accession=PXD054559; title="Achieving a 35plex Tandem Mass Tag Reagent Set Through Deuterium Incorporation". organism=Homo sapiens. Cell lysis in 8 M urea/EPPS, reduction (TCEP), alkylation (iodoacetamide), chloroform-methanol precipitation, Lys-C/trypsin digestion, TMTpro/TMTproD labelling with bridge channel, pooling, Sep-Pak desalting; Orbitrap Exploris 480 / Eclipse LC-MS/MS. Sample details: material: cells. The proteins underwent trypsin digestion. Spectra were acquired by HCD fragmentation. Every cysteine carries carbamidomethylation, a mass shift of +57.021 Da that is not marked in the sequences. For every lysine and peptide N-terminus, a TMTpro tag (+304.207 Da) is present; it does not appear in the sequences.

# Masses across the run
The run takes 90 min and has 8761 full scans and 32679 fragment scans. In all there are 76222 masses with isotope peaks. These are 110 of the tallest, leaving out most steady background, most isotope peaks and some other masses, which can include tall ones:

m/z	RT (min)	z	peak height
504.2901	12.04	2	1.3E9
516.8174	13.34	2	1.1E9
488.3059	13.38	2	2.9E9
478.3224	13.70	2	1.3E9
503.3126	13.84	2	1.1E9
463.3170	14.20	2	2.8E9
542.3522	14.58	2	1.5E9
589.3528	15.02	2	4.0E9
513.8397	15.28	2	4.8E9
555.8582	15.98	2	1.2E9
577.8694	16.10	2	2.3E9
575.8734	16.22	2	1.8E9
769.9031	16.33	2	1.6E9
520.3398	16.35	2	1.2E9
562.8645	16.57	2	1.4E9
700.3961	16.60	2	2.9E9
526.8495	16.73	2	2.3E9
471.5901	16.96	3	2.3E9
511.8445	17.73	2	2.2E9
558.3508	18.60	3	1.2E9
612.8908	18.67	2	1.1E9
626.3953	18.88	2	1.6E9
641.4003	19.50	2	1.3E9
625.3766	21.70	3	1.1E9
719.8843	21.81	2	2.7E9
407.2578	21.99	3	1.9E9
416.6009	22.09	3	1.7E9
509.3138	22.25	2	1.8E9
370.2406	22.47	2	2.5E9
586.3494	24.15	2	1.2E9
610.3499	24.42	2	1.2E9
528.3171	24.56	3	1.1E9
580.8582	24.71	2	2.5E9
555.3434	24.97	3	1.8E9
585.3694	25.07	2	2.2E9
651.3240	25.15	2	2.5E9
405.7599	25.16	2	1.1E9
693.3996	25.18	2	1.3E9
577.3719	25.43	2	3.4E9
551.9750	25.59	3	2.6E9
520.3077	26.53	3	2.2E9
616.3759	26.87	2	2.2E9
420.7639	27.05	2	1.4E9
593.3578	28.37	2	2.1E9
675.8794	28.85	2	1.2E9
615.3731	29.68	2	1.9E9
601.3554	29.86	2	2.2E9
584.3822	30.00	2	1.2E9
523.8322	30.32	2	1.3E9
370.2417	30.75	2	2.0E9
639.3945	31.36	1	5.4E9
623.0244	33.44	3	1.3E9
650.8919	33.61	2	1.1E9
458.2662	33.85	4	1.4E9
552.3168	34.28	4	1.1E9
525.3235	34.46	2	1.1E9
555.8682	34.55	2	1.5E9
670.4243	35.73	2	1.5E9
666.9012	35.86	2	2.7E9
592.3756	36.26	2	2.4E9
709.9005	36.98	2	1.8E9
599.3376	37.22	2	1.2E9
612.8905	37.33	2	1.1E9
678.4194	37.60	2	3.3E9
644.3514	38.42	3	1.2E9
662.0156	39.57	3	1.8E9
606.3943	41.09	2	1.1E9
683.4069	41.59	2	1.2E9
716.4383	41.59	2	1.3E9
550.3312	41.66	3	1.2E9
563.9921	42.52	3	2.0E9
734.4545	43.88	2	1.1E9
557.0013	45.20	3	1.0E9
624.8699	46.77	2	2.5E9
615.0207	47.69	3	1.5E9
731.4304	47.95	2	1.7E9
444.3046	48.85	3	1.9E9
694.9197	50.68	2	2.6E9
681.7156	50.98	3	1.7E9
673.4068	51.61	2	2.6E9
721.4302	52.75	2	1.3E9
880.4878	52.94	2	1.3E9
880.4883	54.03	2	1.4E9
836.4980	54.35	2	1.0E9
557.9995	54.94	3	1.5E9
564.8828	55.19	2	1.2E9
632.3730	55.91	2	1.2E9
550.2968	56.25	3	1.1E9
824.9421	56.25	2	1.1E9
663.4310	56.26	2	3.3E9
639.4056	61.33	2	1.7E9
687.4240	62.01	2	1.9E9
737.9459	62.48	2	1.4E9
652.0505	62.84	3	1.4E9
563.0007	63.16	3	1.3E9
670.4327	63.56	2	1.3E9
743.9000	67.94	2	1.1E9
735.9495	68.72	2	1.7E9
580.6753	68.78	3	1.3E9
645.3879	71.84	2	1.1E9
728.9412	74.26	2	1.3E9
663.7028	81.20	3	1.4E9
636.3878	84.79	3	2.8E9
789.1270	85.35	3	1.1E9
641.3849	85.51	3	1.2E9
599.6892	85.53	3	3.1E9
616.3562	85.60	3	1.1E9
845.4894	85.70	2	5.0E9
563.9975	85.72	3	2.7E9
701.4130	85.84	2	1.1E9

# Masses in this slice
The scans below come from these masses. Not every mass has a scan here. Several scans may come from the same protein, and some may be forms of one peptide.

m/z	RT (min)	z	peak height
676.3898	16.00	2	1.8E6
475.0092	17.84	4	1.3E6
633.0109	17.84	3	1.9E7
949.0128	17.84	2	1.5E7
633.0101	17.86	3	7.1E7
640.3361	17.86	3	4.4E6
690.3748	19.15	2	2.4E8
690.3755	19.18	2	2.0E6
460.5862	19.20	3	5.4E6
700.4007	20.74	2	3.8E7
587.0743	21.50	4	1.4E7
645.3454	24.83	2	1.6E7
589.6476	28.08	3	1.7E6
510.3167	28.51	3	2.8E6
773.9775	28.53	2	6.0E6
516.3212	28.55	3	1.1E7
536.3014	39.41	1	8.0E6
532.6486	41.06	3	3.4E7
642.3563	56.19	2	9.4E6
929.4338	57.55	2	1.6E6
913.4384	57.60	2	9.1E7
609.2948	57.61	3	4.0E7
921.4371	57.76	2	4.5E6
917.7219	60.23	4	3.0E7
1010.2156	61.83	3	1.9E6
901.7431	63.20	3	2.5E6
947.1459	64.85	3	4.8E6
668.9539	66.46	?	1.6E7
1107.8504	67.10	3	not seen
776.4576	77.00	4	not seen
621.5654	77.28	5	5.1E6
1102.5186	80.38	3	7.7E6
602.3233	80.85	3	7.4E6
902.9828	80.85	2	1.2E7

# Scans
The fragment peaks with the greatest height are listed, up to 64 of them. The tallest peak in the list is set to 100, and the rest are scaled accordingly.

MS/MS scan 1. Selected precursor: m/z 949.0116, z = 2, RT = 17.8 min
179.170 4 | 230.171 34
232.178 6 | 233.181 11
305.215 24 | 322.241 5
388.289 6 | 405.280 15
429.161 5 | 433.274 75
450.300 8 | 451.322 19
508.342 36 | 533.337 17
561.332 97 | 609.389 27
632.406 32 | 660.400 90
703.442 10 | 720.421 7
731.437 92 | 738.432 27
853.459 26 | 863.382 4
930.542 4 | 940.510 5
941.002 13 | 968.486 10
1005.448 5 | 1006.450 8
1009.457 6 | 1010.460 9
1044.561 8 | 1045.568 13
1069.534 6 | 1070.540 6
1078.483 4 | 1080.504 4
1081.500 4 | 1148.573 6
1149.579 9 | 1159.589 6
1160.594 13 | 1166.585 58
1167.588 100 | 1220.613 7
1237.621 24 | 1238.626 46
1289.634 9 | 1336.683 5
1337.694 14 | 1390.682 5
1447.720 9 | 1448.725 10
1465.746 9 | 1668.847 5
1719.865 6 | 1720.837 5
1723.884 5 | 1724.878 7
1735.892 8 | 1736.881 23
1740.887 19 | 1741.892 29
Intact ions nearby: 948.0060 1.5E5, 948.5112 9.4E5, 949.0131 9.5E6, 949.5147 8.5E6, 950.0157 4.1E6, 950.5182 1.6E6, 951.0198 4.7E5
Candidate peptides:
- QQVAPTDDETGK	99%
Source protein: Spectrin alpha chain, non-erythrocytic 1 (SPTAN1, Q13813)
Ions assigned:
y(1)	451.322
y(2)	508.342
y(3)	609.389
y(4)	738.432
y(5)	853.459
y(6)	968.486
y(7)	1069.534
y(8)	1166.585
y(9)	1237.621
y(10)	1336.683
b(1)	433.274
b(2)	561.332
b(3)	660.400
b(4)	731.437
b(7)	1044.561
b(8)	1159.589
y(4)-H2O	720.421
y(8)-H2O	1148.573
y(11)-NH3	1447.720
a(1)	405.280
a(2)	533.337
a(3)	632.406
a(4)	703.442
internal-PTDD	429.161
whole tag	305.215
y(7) 13C	1070.540
y(11)-NH3 13C	1448.725

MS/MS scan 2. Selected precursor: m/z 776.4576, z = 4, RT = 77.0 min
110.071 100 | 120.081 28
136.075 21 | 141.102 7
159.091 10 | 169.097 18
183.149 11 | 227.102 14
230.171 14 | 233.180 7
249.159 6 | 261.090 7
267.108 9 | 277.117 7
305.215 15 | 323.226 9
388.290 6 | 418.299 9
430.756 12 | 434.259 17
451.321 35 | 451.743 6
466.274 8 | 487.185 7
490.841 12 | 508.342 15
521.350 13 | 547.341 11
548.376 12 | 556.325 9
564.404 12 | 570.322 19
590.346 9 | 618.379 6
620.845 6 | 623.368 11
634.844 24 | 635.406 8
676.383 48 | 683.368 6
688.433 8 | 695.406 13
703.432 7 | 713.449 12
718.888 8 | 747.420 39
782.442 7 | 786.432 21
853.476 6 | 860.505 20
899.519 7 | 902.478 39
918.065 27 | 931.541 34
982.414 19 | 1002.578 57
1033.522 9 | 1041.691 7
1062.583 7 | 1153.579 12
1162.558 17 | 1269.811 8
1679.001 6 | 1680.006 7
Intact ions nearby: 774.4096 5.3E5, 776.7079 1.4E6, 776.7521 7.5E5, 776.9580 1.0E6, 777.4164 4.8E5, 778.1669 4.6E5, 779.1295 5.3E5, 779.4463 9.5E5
Candidate peptides:
- LEAELAAHEPAIQGVLDTGKK	98%
Source protein: Spectrin alpha chain, non-erythrocytic 1 (SPTAN1, Q13813)
Ions assigned:
y(1)	451.321
y(4)	1041.691
y(4)²⁺	521.350
y(6)	1269.811
y(6)²⁺	635.406
y(8)²⁺	713.449
y(12)²⁺	918.065
b(1)	418.299
b(2)	547.341
b(3)	618.379
b(4)	747.420
b(5)	860.505
b(6)	931.541
b(7)	1002.578
b(8)²⁺	570.322
b(9)²⁺	634.844
b(10)²⁺	683.368
b(11)²⁺	718.888
internal-PA-CO	141.102
internal-PA	169.097
internal-EP	227.102
internal-HE	267.108
Imm-H	110.071
whole tag	305.215

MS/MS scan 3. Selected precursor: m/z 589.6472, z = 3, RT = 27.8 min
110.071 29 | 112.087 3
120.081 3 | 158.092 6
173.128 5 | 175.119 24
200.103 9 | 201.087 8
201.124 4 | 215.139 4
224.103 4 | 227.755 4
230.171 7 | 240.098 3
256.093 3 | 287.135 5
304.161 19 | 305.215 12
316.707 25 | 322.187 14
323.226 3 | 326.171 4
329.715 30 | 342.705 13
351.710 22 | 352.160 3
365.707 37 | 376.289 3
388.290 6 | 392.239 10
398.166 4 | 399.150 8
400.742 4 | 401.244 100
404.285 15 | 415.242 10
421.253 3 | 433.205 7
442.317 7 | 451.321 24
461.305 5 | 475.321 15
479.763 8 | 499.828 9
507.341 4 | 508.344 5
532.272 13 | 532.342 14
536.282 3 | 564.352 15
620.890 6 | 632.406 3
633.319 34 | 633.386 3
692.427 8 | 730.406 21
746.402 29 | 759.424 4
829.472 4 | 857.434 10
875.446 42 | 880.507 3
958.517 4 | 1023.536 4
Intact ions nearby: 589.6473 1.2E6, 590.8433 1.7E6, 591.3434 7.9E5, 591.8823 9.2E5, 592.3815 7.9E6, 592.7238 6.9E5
Candidate peptides: no confident match

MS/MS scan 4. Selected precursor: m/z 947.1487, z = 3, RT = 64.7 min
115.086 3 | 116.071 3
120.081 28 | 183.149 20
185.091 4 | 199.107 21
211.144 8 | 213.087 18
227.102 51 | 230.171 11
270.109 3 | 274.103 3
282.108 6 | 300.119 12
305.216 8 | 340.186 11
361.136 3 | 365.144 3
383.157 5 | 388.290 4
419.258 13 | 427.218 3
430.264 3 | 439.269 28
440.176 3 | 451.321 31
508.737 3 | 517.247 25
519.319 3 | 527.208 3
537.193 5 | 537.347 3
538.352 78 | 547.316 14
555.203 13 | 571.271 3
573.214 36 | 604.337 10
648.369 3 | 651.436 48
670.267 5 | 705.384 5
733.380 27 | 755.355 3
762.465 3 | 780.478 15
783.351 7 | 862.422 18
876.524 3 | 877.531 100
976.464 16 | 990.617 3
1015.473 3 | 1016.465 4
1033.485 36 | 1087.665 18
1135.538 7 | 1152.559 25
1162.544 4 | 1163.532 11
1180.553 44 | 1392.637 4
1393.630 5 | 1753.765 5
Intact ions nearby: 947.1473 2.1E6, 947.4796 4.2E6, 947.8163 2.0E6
Candidate peptides:
- NQGEENGFPDSTGDPLPEISK	99%
Source protein: Ectodysplasin-A receptor-associated adapter protein (EDARADD, Q8WWZ3)
Ions assigned:
y(1)	451.321
y(2)	538.352
y(3)	651.436
y(4)	780.478
y(5)	877.531
y(5)²⁺	439.269
y(6)	990.617
y(7)	1087.665
b(1)	419.258
b(2)	547.316
b(3)	604.337
b(4)	733.380
b(5)	862.422
b(6)	976.464
b(7)	1033.485
b(8)	1180.553
b(10)	1392.637
y(4)-H2O	762.465
y(5)-H2O²⁺	430.264
b(7)-H2O	1015.473
b(7)-NH3	1016.465
b(8)-H2O	1162.544
b(8)-NH3	1163.532
a(2)	519.319
a(4)	705.384
a(8)	1152.559
internal-PL-CO	183.149
internal-PD-CO	185.091
internal-PE-CO	199.107
internal-PL	211.144
internal-PD	213.087
internal-PE	227.102
internal-GDP	270.109
internal-TGD	274.103
internal-PDS-H2O	282.108
internal-PDS	300.119
internal-LPE	340.186
internal-DSTG	361.136
internal-PEIS	427.218
internal-PDSTGD	573.214
Imm-F	120.081
whole tag	305.216
b(10) 13C	1393.630

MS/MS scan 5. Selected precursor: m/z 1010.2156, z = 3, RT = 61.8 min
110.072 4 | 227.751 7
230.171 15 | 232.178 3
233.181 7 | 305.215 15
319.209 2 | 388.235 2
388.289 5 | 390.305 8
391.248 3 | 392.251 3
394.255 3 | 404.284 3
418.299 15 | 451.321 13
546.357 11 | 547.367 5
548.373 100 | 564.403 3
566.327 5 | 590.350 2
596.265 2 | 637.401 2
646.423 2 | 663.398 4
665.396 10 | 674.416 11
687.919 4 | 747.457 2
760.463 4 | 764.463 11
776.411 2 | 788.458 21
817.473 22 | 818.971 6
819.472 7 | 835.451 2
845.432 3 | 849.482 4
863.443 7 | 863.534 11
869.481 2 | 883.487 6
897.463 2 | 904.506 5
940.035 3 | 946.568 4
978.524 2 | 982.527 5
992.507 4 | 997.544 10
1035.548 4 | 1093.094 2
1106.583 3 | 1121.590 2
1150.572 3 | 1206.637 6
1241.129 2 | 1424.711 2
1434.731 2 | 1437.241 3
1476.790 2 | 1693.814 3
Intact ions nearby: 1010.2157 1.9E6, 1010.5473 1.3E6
Candidate peptides:
- LQQNPGKFDELDMSPGDPK	99%
Source protein: TBC1 domain family member 10A (TBC1D10A, Q9BXI6)
Ions assigned:
y(1)	451.321
y(2)	548.373
y(3)	663.398
y(5)	817.473
y(6)	904.506
y(7)	1035.548
y(8)	1150.572
b(1)	418.299
b(2)	546.357
b(3)	674.416
b(4)	788.458
b(7)²⁺	687.919
b(9)²⁺	818.971
b(10)²⁺	883.487
b(11)²⁺	940.035
b(12)²⁺	997.544
b(14)²⁺	1106.583
b(17)²⁺	1241.129
a(1)	390.305
a(3)	646.423
a(4)	760.463
internal-GKF	637.401
internal-PGKFD	849.482
internal-PGKFDE	978.524
whole tag	305.215
b(9)²⁺ 13C	819.472

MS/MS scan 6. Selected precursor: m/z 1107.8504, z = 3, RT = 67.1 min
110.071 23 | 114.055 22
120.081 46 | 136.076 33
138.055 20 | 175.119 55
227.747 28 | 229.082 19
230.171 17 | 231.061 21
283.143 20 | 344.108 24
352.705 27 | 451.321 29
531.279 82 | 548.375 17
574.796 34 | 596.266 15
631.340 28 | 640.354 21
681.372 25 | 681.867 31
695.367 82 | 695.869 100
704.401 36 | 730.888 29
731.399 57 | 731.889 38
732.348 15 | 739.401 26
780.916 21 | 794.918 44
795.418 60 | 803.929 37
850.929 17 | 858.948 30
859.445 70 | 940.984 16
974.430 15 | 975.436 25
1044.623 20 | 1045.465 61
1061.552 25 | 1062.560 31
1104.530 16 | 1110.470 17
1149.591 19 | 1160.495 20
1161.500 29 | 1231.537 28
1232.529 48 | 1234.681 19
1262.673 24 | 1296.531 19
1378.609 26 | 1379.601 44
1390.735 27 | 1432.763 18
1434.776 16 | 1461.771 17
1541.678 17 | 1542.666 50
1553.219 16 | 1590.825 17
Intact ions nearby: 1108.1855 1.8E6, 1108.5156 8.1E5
Candidate peptides:
- RQDLEDSLQAQQYFADANEAESWM(ox)R	90%
Source protein: Spectrin alpha chain, non-erythrocytic 1 (SPTAN1, Q13813)
Ions assigned:
y(1)	175.119
b(3)	704.401
b(3)²⁺	352.705
b(6)	1061.552
b(6)²⁺	531.279
b(7)²⁺	574.796
b(8)²⁺	631.340
b(9)²⁺	695.367
b(10)²⁺	730.888
b(11)²⁺	794.918
b(12)²⁺	858.948
y(8)-CH4SO	974.430
y(9)-CH4SO	1045.465
y(10)-CH4SO	1160.495
y(11)-CH4SO	1231.537
y(12)-CH4SO	1378.609
Imm-F	120.081
Imm-Y	136.076
b(9)²⁺ 13C	695.869
b(11)²⁺ 13C	795.418
b(6) 13C	1062.560

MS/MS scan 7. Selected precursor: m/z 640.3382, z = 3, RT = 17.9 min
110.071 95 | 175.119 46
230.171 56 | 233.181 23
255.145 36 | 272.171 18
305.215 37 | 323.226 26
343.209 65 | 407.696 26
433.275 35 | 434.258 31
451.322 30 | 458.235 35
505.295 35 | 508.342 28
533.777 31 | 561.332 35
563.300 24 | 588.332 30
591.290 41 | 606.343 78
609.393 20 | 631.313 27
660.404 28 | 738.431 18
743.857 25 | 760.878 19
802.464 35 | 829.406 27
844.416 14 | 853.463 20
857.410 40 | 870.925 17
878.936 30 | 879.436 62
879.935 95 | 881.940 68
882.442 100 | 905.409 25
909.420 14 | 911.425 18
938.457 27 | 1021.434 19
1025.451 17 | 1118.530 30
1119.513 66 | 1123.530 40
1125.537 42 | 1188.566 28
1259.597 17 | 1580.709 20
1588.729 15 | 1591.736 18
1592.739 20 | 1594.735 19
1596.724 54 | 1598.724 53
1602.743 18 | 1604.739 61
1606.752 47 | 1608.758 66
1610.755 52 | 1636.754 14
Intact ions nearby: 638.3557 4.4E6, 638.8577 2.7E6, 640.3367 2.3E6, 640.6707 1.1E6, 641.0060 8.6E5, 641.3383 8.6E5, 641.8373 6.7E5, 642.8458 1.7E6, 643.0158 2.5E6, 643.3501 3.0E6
Candidate peptides:
- QQVAPTDDETGK with a sodium ion in place of a proton (+21.982 Da) (unlocalised)	40%
Source protein: Spectrin alpha chain, non-erythrocytic 1 (SPTAN1, Q13813), if the peptide is right
Ions assigned:
y(1)	451.322
y(2)	508.342
y(3)	609.393
y(4)	738.431
y(8)	1188.566
y(9)	1259.597
y(11)²⁺	743.857
b(1)	433.275
b(2)	561.332
b(3)	660.404
whole tag	305.215

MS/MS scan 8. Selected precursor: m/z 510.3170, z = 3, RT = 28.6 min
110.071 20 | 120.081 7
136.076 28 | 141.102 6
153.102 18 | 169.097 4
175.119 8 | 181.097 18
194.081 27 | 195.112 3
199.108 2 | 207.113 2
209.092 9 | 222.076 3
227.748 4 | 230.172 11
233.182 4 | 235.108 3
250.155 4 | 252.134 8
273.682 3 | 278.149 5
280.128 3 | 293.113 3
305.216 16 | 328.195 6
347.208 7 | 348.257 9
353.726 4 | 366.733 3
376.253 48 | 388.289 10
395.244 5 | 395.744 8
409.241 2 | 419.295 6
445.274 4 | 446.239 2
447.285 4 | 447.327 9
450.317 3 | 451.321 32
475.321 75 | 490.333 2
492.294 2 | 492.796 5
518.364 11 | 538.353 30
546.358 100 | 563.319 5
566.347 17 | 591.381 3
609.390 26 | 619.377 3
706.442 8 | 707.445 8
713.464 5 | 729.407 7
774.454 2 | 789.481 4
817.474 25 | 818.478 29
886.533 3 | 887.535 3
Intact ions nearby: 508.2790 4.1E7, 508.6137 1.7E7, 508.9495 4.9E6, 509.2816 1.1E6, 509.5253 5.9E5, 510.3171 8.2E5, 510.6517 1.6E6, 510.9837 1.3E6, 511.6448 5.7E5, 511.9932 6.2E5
Candidate peptides:
- AVAPPT(-h2o)PASK	90%
Source protein: Chromobox protein homolog 2 (CBX2, Q14781)
Ions assigned:
y(1)	451.321
y(2)	538.353
y(3)	609.390
y(4)	706.442
y(4)²⁺	353.726
y(5)	789.481
y(5)²⁺	395.244
y(6)	886.533
y(7)²⁺	492.294
b(1)	376.253
b(2)	475.321
b(3)	546.358
y(3)-H2O	591.381
a(1)	348.257
a(2)	447.327
a(3)	518.364
internal-AP-CO	141.102
internal-PT(-h2o)-CO	153.102
internal-AP	169.097
internal-PT(-h2o)	181.097
internal-PP	195.112
internal-T(-h2o)PA	252.134
internal-PPT(-h2o)	278.149
internal-PPT(-h2o)PA	446.239
whole tag	305.216

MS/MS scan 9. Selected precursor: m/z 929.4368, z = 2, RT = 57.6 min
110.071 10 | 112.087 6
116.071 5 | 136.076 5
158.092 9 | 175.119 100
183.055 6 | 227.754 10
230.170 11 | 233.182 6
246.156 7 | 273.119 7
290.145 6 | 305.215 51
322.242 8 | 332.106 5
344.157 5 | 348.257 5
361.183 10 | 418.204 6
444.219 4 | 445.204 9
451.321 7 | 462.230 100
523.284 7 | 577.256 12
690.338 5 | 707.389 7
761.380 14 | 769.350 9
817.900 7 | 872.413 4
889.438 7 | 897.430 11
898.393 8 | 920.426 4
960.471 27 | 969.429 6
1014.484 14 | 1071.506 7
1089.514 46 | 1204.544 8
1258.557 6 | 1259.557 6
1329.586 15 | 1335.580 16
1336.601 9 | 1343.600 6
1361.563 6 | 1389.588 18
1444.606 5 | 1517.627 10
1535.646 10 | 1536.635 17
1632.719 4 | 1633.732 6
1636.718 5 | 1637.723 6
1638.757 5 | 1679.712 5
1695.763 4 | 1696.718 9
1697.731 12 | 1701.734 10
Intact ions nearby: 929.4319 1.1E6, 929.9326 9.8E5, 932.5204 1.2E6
Candidate peptides:
- W(diox)MDEAQALDTADR	90%
Source protein: N-alpha-acetyltransferase 15, NatA auxiliary subunit (NAA15, Q9BXJ9)
Ions assigned:
y(1)	175.119
y(2)	290.145
y(3)	361.183
y(4)	462.230
y(5)	577.256
y(6)	690.338
y(7)	761.380
y(8)	889.438
y(9)	960.471
y(10)	1089.514
y(11)	1204.544
y(12)	1335.580
b(1)	523.284
b(3)	769.350
b(4)	898.393
b(5)	969.429
y(1)-NH3	158.092
y(2)-NH3	273.119
y(3)-NH3	344.157
y(4)-H2O	444.219
y(4)-NH3	445.204
y(8)-NH3	872.413
y(10)-H2O	1071.506
p-H2O²⁺	920.426
Imm-R-NH3	112.087
whole tag	305.215

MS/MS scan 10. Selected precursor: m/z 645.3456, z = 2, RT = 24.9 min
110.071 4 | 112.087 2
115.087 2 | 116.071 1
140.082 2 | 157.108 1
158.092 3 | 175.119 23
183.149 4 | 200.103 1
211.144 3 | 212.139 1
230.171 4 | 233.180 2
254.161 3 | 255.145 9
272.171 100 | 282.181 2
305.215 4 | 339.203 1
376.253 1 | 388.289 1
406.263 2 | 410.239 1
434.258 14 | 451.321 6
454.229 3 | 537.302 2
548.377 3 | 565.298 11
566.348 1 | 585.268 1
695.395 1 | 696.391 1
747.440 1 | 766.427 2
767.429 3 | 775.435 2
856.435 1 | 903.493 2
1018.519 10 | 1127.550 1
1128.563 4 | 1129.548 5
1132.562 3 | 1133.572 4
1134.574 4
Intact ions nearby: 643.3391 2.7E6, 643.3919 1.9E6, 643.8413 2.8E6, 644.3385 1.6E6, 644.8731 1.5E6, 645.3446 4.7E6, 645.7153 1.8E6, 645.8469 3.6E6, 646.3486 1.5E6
Candidate peptides:
- EMPLQDPR	99%
Source protein: Ubiquinol-cytochrome-c reductase complex assembly factor 3 (UQCC3, Q6UW78)
Ions assigned:
y(1)	175.119
y(2)	272.171
y(7)	856.435
b(1)	434.258
b(2)	565.298
b(4)	775.435
b(5)	903.493
b(6)	1018.519
y(1)-H2O	157.108
y(1)-NH3	158.092
y(2)-H2O	254.161
y(2)-NH3	255.145
a(1)	406.263
a(2)	537.302
a(4)	747.440
internal-PL-CO	183.149
internal-PL	211.144
internal-PLQ	339.203
internal-PLQD	454.229
Imm-R-NH3	112.087
whole tag	305.215

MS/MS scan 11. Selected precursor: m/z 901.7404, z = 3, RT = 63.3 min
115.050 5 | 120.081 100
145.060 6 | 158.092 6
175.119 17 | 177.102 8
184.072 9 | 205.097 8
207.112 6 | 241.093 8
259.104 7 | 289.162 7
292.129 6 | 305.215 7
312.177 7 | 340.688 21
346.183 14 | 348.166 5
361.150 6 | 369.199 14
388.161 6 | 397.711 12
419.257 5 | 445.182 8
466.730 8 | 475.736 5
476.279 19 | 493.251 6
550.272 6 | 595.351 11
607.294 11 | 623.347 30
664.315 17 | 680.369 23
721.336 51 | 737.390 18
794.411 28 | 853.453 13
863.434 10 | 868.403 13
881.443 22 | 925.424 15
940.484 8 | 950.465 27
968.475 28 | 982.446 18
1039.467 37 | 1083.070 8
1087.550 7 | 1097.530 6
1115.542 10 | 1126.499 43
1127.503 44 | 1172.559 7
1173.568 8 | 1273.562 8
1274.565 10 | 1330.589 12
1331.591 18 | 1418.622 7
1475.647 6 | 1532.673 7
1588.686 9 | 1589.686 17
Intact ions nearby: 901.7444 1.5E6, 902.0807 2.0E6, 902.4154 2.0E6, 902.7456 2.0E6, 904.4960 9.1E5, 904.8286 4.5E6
Candidate peptides:
- GGGFGGGSSFGGGSGFSGGGFGGGGFGGGR	90%
Source protein: Keratin, type II cytoskeletal 2 epidermal (KRT2, P35908) (or a close relative), a common contaminant
Ions assigned:
y(1)	175.119
y(3)	289.162
y(4)	346.183
y(5)	493.251
y(6)	550.272
y(7)	607.294
y(8)	664.315
y(9)	721.336
y(10)	868.403
y(11)	925.424
y(12)	982.446
y(13)	1039.467
y(14)	1126.499
y(15)	1273.562
y(16)	1330.589
y(20)	1588.686
b(2)	419.257
b(3)	476.279
b(4)	623.347
b(5)	680.369
b(6)	737.390
b(7)	794.411
b(8)	881.443
b(9)	968.475
b(10)	1115.542
b(11)	1172.559
y(1)-NH3	158.092
b(8)-H2O	863.434
b(9)-H2O	950.465
b(10)-H2O	1097.530
a(4)	595.351
a(8)	853.453
a(9)	940.484
a(10)	1087.550
internal-GG	115.050
internal-GS	145.060
internal-GF-CO	177.102
internal-GF	205.097
internal-GGGS	259.104
internal-SFG	292.129
Imm-F	120.081
whole tag	305.215
y(14) 13C	1127.503
b(11) 13C	1173.568
y(15) 13C	1274.565
y(16) 13C	1331.591
y(20) 13C	1589.686

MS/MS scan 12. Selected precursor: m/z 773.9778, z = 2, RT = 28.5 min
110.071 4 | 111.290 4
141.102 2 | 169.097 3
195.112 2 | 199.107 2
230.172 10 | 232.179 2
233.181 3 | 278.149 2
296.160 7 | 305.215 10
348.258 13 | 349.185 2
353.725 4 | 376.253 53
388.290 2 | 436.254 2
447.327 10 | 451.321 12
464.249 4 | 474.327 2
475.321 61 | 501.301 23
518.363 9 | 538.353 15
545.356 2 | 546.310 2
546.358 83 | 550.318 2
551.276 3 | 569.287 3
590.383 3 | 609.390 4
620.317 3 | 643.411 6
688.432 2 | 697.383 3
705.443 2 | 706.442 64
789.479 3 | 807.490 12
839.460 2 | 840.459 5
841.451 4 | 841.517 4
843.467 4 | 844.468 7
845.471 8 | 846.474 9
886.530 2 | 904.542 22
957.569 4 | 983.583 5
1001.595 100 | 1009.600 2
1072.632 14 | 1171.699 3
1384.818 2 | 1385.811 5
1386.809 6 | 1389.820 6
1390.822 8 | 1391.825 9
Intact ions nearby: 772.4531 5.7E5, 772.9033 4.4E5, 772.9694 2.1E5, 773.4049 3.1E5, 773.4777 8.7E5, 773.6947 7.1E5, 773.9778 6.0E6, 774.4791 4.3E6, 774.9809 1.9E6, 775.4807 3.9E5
Against scan 8, this peptide measures about 18.01 Da heavier. The peaks in common include scan 8's b(1), b(2), b(3), y(1), y(2), y(3) and y(4). Moved by the same mass, divided by the ion's charge: scan 8's y(5) to 807.490, y(6) to 904.542, y(7)²⁺ to 501.301.
Candidate peptides:
- AVAPPTPASK	99%
Source protein: Chromobox protein homolog 2 (CBX2, Q14781)
Ions assigned:
y(1)	451.321
y(2)	538.353
y(3)	609.390
y(4)	706.442
y(5)	807.490
y(6)	904.542
y(7)	1001.595
y(7)²⁺	501.301
y(8)	1072.632
y(9)	1171.699
b(1)	376.253
b(2)	475.321
b(3)	546.358
b(4)	643.411
b(6)	841.517
b(8)	1009.600
y(4)-H2O	688.432
y(5)-H2O	789.479
y(6)-H2O	886.530
y(7)-H2O	983.583
a(1)	348.258
a(2)	447.327
a(3)	518.363
internal-AP-CO	141.102
internal-AP	169.097
internal-PP	195.112
internal-PT	199.107
internal-PPT-H2O	278.149
internal-PPT	296.160
internal-PPTPA	464.249
whole tag	305.215

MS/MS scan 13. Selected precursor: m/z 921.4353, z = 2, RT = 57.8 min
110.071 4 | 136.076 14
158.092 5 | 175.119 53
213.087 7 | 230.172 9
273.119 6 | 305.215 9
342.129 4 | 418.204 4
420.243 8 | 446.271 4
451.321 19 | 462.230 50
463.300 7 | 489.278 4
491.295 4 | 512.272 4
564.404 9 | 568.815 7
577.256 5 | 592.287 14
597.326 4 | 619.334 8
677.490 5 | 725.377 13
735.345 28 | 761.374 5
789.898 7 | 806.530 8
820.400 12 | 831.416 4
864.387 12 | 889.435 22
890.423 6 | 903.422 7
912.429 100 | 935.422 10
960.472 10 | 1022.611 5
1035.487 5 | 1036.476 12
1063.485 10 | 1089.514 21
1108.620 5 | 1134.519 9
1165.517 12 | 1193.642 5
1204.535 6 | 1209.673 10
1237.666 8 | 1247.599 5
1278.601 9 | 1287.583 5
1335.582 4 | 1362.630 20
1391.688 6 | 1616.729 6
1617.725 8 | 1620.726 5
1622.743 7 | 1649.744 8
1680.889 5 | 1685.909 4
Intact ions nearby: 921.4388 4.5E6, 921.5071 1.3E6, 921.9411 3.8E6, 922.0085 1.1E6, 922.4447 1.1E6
Against scan 9, the neutral mass is about 16.00 Da lighter. Shared peaks include that scan's y(1), y(4), y(5), y(7), y(8), y(9), y(10) and y(11).
Candidate peptides:
- WM(ox)DEAQALDTADR	99%
Source protein: N-alpha-acetyltransferase 15, NatA auxiliary subunit (NAA15, Q9BXJ9)
Ions assigned:
y(1)	175.119
y(4)	462.230
y(5)	577.256
y(7)	761.374
y(8)	889.435
y(9)	960.472
y(10)	1089.514
y(11)	1204.535
b(1)	491.295
y(1)-NH3	158.092
y(2)-NH3	273.119
y(12)-CH4SO	1287.583
b(3)-H2O	735.345
b(4)-H2O	864.387
b(5)-H2O	935.422
b(6)-H2O	1063.485
b(7)-H2O	1134.519
b(8)-H2O	1247.599
b(9)-H2O	1362.630
b(12)-H2O	1649.744
a(1)	463.300
p-H2O²⁺	912.429
whole tag	305.215

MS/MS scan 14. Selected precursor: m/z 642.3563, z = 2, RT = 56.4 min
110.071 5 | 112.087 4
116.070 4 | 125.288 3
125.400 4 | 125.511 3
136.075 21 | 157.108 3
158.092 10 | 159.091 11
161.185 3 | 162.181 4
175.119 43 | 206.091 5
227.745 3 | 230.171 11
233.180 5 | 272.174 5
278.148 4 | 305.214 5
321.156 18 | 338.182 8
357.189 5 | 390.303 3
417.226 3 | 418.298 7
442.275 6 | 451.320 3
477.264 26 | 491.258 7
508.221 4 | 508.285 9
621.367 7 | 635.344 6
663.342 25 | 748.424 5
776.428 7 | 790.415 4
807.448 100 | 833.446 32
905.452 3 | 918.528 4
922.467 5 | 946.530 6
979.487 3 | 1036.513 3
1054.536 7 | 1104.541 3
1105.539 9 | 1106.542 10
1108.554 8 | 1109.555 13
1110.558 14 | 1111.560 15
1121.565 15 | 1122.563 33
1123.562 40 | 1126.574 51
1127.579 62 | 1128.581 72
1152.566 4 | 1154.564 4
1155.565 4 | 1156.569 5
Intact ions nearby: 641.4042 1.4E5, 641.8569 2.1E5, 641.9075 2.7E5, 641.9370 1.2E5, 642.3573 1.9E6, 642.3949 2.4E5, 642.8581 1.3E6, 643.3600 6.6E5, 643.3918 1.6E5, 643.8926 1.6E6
Candidate peptides:
- GDWIGLYR	80%
- GDWLGLYR	15%
The sequence fits with Ile and with Leu.
Source protein: Protein DENND6A (DENND6A, Q8IWF6) (or a close relative)
Ions assigned, taking the likeliest candidate:
y(1)	175.119
y(2)	338.182
y(4)	508.285
y(5)	621.367
y(6)	807.448
y(7)	922.467
b(2)	477.264
b(3)	663.342
b(4)	776.428
b(5)	833.446
b(6)	946.530
y(1)-H2O	157.108
y(1)-NH3	158.092
y(2)-NH3	321.156
y(4)-NH3	491.258
y(6)-NH3	790.415
y(7)-NH3	905.452
a(3)	635.344
internal-WIG	357.189
Imm-R-NH3	112.087
Imm-Y	136.075
Imm-W	159.091
whole tag	305.214

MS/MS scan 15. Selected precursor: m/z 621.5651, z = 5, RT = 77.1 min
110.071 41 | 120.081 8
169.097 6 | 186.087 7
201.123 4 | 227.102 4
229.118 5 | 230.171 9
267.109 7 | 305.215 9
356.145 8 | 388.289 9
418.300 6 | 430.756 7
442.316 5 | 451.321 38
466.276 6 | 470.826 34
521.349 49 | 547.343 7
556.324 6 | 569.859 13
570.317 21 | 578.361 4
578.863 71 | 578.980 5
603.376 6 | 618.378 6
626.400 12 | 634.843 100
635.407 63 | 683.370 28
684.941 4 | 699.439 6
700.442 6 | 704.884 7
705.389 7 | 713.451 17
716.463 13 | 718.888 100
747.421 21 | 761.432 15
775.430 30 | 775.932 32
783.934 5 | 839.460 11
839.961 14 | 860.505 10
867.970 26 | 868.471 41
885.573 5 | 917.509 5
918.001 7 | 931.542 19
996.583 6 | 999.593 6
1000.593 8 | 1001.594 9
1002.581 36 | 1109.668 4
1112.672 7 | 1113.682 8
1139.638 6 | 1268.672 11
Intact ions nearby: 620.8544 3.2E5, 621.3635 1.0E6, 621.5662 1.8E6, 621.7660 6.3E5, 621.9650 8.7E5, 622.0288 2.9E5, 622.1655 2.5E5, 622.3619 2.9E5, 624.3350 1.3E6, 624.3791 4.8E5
Candidate peptides:
- LEAELAAHEPAIQGVLDTGKK via the M+1 peak	98%
Source protein: Spectrin alpha chain, non-erythrocytic 1 (SPTAN1, Q13813)
Ions assigned:
y(1)	451.321
y(2)²⁺	442.316
y(3)²⁺	470.826
y(4)²⁺	521.349
y(5)²⁺	578.863
y(6)²⁺	635.407
y(7)²⁺	684.941
y(8)²⁺	713.451
b(1)	418.300
b(2)	547.343
b(3)	618.378
b(4)	747.421
b(5)	860.505
b(6)	931.542
b(7)	1002.581
b(8)	1139.638
b(8)²⁺	570.317
b(9)	1268.672
b(9)²⁺	634.843
b(10)²⁺	683.370
b(11)²⁺	718.888
b(12)²⁺	775.430
b(13)²⁺	839.460
b(14)²⁺	867.970
b(15)²⁺	917.509
y(5)-H2O²⁺	569.859
y(6)-H2O²⁺	626.400
internal-PA	169.097
internal-QG	186.087
internal-LD-CO	201.123
internal-EP	227.102
internal-LD	229.118
internal-HE	267.109
Imm-H	110.071
whole tag	305.215
b(12)²⁺ 13C	775.932
b(13)²⁺ 13C	839.961
b(14)²⁺ 13C	868.471

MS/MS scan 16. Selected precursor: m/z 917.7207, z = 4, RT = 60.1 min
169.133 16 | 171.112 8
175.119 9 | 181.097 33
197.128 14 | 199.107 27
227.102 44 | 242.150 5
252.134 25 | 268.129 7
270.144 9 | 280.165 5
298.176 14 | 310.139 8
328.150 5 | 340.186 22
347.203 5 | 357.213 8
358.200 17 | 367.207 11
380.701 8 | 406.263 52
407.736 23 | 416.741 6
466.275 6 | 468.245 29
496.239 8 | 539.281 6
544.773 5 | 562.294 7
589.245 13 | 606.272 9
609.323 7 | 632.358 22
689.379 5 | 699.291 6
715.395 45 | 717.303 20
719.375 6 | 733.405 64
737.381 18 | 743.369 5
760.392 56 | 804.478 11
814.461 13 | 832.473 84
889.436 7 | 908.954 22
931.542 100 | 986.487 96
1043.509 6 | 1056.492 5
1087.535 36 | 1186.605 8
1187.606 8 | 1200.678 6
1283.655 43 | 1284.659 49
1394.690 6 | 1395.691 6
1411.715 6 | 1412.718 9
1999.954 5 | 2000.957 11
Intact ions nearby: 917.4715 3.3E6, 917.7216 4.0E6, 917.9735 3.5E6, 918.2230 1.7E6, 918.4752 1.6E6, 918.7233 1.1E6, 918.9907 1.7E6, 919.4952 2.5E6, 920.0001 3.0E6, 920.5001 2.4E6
Candidate peptides: unassigned

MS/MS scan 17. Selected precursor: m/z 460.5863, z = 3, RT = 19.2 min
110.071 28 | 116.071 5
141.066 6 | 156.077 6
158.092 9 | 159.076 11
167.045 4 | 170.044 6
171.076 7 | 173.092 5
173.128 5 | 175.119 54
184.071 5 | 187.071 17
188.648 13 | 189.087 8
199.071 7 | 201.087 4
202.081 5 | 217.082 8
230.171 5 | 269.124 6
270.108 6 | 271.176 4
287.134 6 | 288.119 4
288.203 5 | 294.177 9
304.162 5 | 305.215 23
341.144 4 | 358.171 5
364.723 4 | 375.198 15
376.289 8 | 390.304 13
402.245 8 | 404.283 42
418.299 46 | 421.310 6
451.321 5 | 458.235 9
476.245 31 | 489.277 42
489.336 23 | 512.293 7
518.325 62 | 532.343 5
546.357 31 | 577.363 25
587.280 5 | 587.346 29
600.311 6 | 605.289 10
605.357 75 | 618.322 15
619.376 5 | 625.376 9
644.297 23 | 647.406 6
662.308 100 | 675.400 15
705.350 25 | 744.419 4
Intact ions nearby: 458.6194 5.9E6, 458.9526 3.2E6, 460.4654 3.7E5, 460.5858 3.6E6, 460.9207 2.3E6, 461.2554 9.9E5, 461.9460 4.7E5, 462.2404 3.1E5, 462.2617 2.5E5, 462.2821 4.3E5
Candidate peptides:
- VNSLGETAER	99%
Source protein: Spectrin alpha chain, non-erythrocytic 1 (SPTAN1, Q13813)
Ions assigned:
y(1)	175.119
y(2)	304.162
y(3)	375.198
y(4)	476.245
y(5)	605.289
y(6)	662.308
b(1)	404.283
b(2)	518.325
b(3)	605.357
y(1)-NH3	158.092
y(2)-NH3	287.134
y(3)-NH3	358.171
y(4)-H2O	458.235
y(5)-H2O	587.280
y(6)-H2O	644.297
b(3)-H2O	587.346
a(1)	376.289
a(3)	577.363
internal-GE-CO	159.076
internal-TA	173.092
internal-NS-H2O	184.071
internal-GE	187.071
internal-AE	201.087
internal-NS	202.081
internal-GET-H2O	270.108
internal-GET	288.119
whole tag	305.215

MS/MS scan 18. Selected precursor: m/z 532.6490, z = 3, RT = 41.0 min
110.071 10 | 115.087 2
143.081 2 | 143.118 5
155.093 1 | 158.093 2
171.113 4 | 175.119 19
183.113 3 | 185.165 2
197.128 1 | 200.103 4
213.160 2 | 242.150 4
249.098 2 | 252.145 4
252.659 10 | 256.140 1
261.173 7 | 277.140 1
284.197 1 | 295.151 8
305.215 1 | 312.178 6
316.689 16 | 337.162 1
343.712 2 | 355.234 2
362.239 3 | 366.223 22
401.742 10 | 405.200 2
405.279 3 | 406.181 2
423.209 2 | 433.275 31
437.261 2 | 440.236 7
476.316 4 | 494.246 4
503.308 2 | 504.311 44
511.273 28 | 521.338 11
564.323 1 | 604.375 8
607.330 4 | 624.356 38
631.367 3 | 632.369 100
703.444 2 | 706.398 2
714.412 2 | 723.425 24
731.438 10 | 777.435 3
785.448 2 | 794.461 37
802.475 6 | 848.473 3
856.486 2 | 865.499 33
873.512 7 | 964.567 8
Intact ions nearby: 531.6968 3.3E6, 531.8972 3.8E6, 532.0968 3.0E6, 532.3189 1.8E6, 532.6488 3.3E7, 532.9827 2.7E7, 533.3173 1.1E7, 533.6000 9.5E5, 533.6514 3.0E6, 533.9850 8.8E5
Candidate peptides:
- GAAQVAAVLAQHR	99%
Source protein: Sharpin (SHARPIN, Q9H0F6)
Ions assigned:
y(1)	175.119
y(2)	312.178
y(3)	440.236
y(4)	511.273
y(4)²⁺	256.140
y(5)	624.356
y(6)	723.425
y(7)	794.461
y(8)	865.499
y(9)	964.567
b(1)	362.239
b(2)	433.275
b(3)	504.311
b(4)	632.369
b(5)	731.438
b(6)	802.475
b(7)	873.512
y(1)-NH3	158.093
y(2)-NH3	295.151
y(3)-NH3	423.209
y(4)-NH3	494.246
y(5)-NH3	607.330
y(6)-NH3	706.398
y(7)-NH3	777.435
y(8)-NH3	848.473
b(5)-NH3	714.412
b(6)-NH3	785.448
b(7)-NH3	856.486
a(2)	405.279
a(3)	476.316
a(4)	604.375
a(5)	703.444
internal-AA-CO	115.087
internal-AA	143.081
internal-VA-CO	143.118
internal-VA	171.113
internal-VL-CO	185.165
internal-AQ	200.103
internal-VL	213.160
internal-VAA	242.150
internal-AVL	284.197
internal-AQH	337.162
internal-AAVL	355.234
Imm-H	110.071
whole tag	305.215

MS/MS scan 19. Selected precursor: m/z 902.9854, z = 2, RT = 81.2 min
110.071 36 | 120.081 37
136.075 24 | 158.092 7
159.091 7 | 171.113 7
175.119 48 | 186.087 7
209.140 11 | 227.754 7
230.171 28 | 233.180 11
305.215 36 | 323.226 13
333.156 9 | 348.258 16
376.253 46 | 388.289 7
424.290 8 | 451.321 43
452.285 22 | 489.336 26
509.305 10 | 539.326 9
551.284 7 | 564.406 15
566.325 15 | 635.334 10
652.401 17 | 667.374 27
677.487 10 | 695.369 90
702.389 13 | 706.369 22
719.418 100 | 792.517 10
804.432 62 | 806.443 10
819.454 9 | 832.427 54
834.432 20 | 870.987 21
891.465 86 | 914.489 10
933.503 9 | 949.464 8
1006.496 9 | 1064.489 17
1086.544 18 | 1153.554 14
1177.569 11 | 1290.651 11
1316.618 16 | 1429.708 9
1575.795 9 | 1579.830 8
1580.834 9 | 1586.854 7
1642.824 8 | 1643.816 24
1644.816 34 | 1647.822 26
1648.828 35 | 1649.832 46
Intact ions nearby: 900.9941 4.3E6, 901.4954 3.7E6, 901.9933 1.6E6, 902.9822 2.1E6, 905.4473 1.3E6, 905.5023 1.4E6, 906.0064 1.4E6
Candidate peptides:
- AIYFDGDFGQIVR	99%
Source protein: Elongation factor G, mitochondrial (GFM1, Q96RP9)
Ions assigned:
y(1)	175.119
y(6)	719.418
y(7)	834.432
y(8)	891.465
y(9)	1006.496
y(10)	1153.554
y(11)	1316.618
y(12)	1429.708
b(1)	376.253
b(2)	489.336
b(3)	652.401
b(5)	914.489
b(7)	1086.544
b(9)	1290.651
y(1)-NH3	158.092
y(6)-NH3	702.389
a(1)	348.258
internal-FGQ	333.156
Imm-F	120.081
Imm-Y	136.075
whole tag	305.215

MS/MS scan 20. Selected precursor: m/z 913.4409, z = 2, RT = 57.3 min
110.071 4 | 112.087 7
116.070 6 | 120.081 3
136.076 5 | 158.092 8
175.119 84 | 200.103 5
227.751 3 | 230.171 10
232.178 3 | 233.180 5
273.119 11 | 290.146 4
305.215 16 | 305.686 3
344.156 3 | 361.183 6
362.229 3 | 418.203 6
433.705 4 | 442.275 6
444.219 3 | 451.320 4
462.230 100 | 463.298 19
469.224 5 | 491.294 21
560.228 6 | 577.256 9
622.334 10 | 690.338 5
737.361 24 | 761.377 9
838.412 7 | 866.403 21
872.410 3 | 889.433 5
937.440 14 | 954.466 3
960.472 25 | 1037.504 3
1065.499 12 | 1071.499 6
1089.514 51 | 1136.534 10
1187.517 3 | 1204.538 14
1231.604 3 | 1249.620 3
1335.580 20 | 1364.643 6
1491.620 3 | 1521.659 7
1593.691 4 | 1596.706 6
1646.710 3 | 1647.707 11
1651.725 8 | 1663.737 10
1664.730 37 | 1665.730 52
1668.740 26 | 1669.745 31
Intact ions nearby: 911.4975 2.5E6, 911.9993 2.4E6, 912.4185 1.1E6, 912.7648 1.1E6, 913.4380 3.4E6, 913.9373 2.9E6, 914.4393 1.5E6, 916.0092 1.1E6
Relative to scan 13, this peptide measures about 15.99 Da lighter. Recurring here: scan 13's y(1), y(4), y(5), y(7), y(8), y(9), y(10) and y(11).
Candidate peptides:
- WMDEAQALDTADR	99%
Source protein: N-alpha-acetyltransferase 15, NatA auxiliary subunit (NAA15, Q9BXJ9)
Ions assigned:
y(1)	175.119
y(2)	290.146
y(3)	361.183
y(4)	462.230
y(5)	577.256
y(6)	690.338
y(7)	761.377
y(8)	889.433
y(9)	960.472
y(10)	1089.514
y(11)	1204.538
y(12)	1335.580
b(1)	491.294
b(2)	622.334
b(3)	737.361
b(4)	866.403
b(5)	937.440
b(6)	1065.499
b(7)	1136.534
b(8)	1249.620
b(9)	1364.643
y(1)-NH3	158.092
y(2)-NH3	273.119
y(3)-NH3	344.156
y(4)-H2O	444.219
y(5)-NH3	560.228
y(8)-NH3	872.410
y(10)-H2O	1071.499
y(11)-NH3	1187.517
b(8)-H2O	1231.604
a(1)	463.298
a(4)	838.412
a(6)	1037.504
internal-AQ	200.103
Imm-R-NH3	112.087
whole tag	305.215

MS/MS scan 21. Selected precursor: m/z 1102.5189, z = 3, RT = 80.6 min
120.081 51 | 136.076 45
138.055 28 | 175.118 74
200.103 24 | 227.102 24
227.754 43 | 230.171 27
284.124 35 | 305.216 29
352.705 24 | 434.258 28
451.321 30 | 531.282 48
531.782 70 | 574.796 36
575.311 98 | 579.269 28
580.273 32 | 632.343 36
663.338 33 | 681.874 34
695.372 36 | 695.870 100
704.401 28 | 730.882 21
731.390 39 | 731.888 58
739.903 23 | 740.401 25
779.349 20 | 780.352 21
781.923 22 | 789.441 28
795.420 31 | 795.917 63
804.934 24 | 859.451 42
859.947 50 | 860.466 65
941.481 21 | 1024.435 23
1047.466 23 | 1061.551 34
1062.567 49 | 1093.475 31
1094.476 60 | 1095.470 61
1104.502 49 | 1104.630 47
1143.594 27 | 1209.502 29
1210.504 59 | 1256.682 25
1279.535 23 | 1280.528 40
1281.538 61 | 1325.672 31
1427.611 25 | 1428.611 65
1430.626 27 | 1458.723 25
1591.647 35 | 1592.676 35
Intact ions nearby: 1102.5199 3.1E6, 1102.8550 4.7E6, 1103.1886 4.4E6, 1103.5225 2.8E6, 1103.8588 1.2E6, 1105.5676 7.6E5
Compared with scan 6, this peptide measures about 15.99 Da lighter. Recurring here: scan 6's b(3), b(3)²⁺, b(6), b(6)²⁺, b(7)²⁺, b(9)²⁺, b(10)²⁺ and y(1).
Candidate peptides:
- RQDLEDSLQAQQYFADANEAESWMR	90%
Source protein: Spectrin alpha chain, non-erythrocytic 1 (SPTAN1, Q13813)
Ions assigned:
y(1)	175.118
y(4)	579.269
y(6)	779.349
y(9)	1093.475
y(11)	1279.535
b(3)	704.401
b(3)²⁺	352.705
b(6)	1061.551
b(6)²⁺	531.282
b(7)²⁺	574.796
b(9)²⁺	695.372
b(10)²⁺	730.882
Imm-F	120.081
Imm-Y	136.076
whole tag	305.216

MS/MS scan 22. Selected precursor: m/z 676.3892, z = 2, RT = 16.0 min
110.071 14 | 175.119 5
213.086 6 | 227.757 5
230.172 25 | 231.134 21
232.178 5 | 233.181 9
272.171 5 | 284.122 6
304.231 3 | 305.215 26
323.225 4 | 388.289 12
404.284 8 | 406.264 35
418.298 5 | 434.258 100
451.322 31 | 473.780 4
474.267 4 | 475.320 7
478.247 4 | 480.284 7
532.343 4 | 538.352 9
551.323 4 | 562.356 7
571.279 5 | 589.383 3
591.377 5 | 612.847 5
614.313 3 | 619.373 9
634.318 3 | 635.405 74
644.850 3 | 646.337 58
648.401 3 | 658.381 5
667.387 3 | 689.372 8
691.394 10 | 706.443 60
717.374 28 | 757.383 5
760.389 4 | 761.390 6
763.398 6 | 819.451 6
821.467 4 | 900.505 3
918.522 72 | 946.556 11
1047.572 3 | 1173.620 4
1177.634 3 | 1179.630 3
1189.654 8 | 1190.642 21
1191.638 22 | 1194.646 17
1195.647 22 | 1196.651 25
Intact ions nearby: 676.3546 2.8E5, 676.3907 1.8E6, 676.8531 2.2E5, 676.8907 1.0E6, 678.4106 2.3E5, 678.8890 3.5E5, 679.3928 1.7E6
Candidate peptides:
- EPDAPSK	99%
Source protein: Chromobox protein homolog 2 (CBX2, Q14781)
Ions assigned:
y(1)	451.322
y(2)	538.352
y(3)	635.405
y(4)	706.443
y(5)	821.467
y(6)	918.522
b(1)	434.258
b(3)	646.337
b(4)	717.374
y(6)-H2O	900.505
a(1)	406.264
p-H2O²⁺	667.387
internal-PD	213.086
internal-PDA	284.122
whole tag	305.215

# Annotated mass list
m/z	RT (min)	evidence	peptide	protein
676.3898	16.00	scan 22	EPDAPSK	CBX2
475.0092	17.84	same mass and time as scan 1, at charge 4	QQVAPTDDETGK	SPTAN1
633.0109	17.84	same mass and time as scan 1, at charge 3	QQVAPTDDETGK	SPTAN1
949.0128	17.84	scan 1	QQVAPTDDETGK	SPTAN1
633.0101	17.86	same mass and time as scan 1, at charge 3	QQVAPTDDETGK	SPTAN1
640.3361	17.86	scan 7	QQVAPTDDETGK with a sodium ion in place of a proton (+21.982 Da) (unlocalised) (only a guess)	SPTAN1, if the peptide is right
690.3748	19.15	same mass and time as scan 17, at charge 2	VNSLGETAER	SPTAN1
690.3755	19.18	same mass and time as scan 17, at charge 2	VNSLGETAER	SPTAN1
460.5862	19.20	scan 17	VNSLGETAER	SPTAN1
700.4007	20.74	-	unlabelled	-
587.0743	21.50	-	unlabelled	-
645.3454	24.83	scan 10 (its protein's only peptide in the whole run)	EMPLQDPR	UQCC3 (rests on one peptide)
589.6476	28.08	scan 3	unlabelled	-
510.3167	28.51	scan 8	AVAPPT(-h2o)PASK	CBX2
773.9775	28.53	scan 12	AVAPPTPASK	CBX2
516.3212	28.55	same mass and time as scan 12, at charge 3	AVAPPTPASK	CBX2
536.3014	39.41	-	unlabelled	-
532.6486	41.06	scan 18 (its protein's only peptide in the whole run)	GAAQVAAVLAQHR	SHARPIN (rests on one peptide)
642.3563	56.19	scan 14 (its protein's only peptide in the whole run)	GDWIGLYR (I or L uncertain)	DENND6A (or a close relative) (rests on one peptide)
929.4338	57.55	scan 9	W(diox)MDEAQALDTADR	NAA15
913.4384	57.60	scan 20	WMDEAQALDTADR	NAA15
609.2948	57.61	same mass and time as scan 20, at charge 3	WMDEAQALDTADR	NAA15
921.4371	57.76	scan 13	WM(ox)DEAQALDTADR	NAA15
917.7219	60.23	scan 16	unlabelled	-
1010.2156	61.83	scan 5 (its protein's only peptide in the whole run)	LQQNPGKFDELDMSPGDPK	TBC1D10A (rests on one peptide)
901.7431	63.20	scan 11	GGGFGGGSSFGGGSGFSGGGFGGGGFGGGR	KRT2 (or a close relative), a contaminant
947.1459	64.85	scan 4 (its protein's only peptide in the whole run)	NQGEENGFPDSTGDPLPEISK	EDARADD (rests on one peptide)
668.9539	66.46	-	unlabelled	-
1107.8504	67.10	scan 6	RQDLEDSLQAQQYFADANEAESWM(ox)R	SPTAN1
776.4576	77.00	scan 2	LEAELAAHEPAIQGVLDTGKK	SPTAN1
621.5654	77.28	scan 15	LEAELAAHEPAIQGVLDTGKK via the M+1 peak	SPTAN1
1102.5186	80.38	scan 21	RQDLEDSLQAQQYFADANEAESWMR	SPTAN1
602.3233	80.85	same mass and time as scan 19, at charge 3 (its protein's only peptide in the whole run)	AIYFDGDFGQIVR	GFM1 (rests on one peptide)
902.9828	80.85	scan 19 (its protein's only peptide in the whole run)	AIYFDGDFGQIVR	GFM1 (rests on one peptide)

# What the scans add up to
- Scans 1, 2, 6, 15, 17 and 21: 4 peptides of Spectrin alpha chain, non-erythrocytic 1 (SPTAN1, Q13813). These scans cover residues 883-907, 958-969, 1289-1298 and 1809-1829 of its 2472 residues. Scan 7 may belong here too.
- Scans 8, 12 and 22: 2 peptides of Chromobox protein homolog 2 (CBX2, Q14781). These scans cover residues 97-103 and 418-427 of its 532 residues.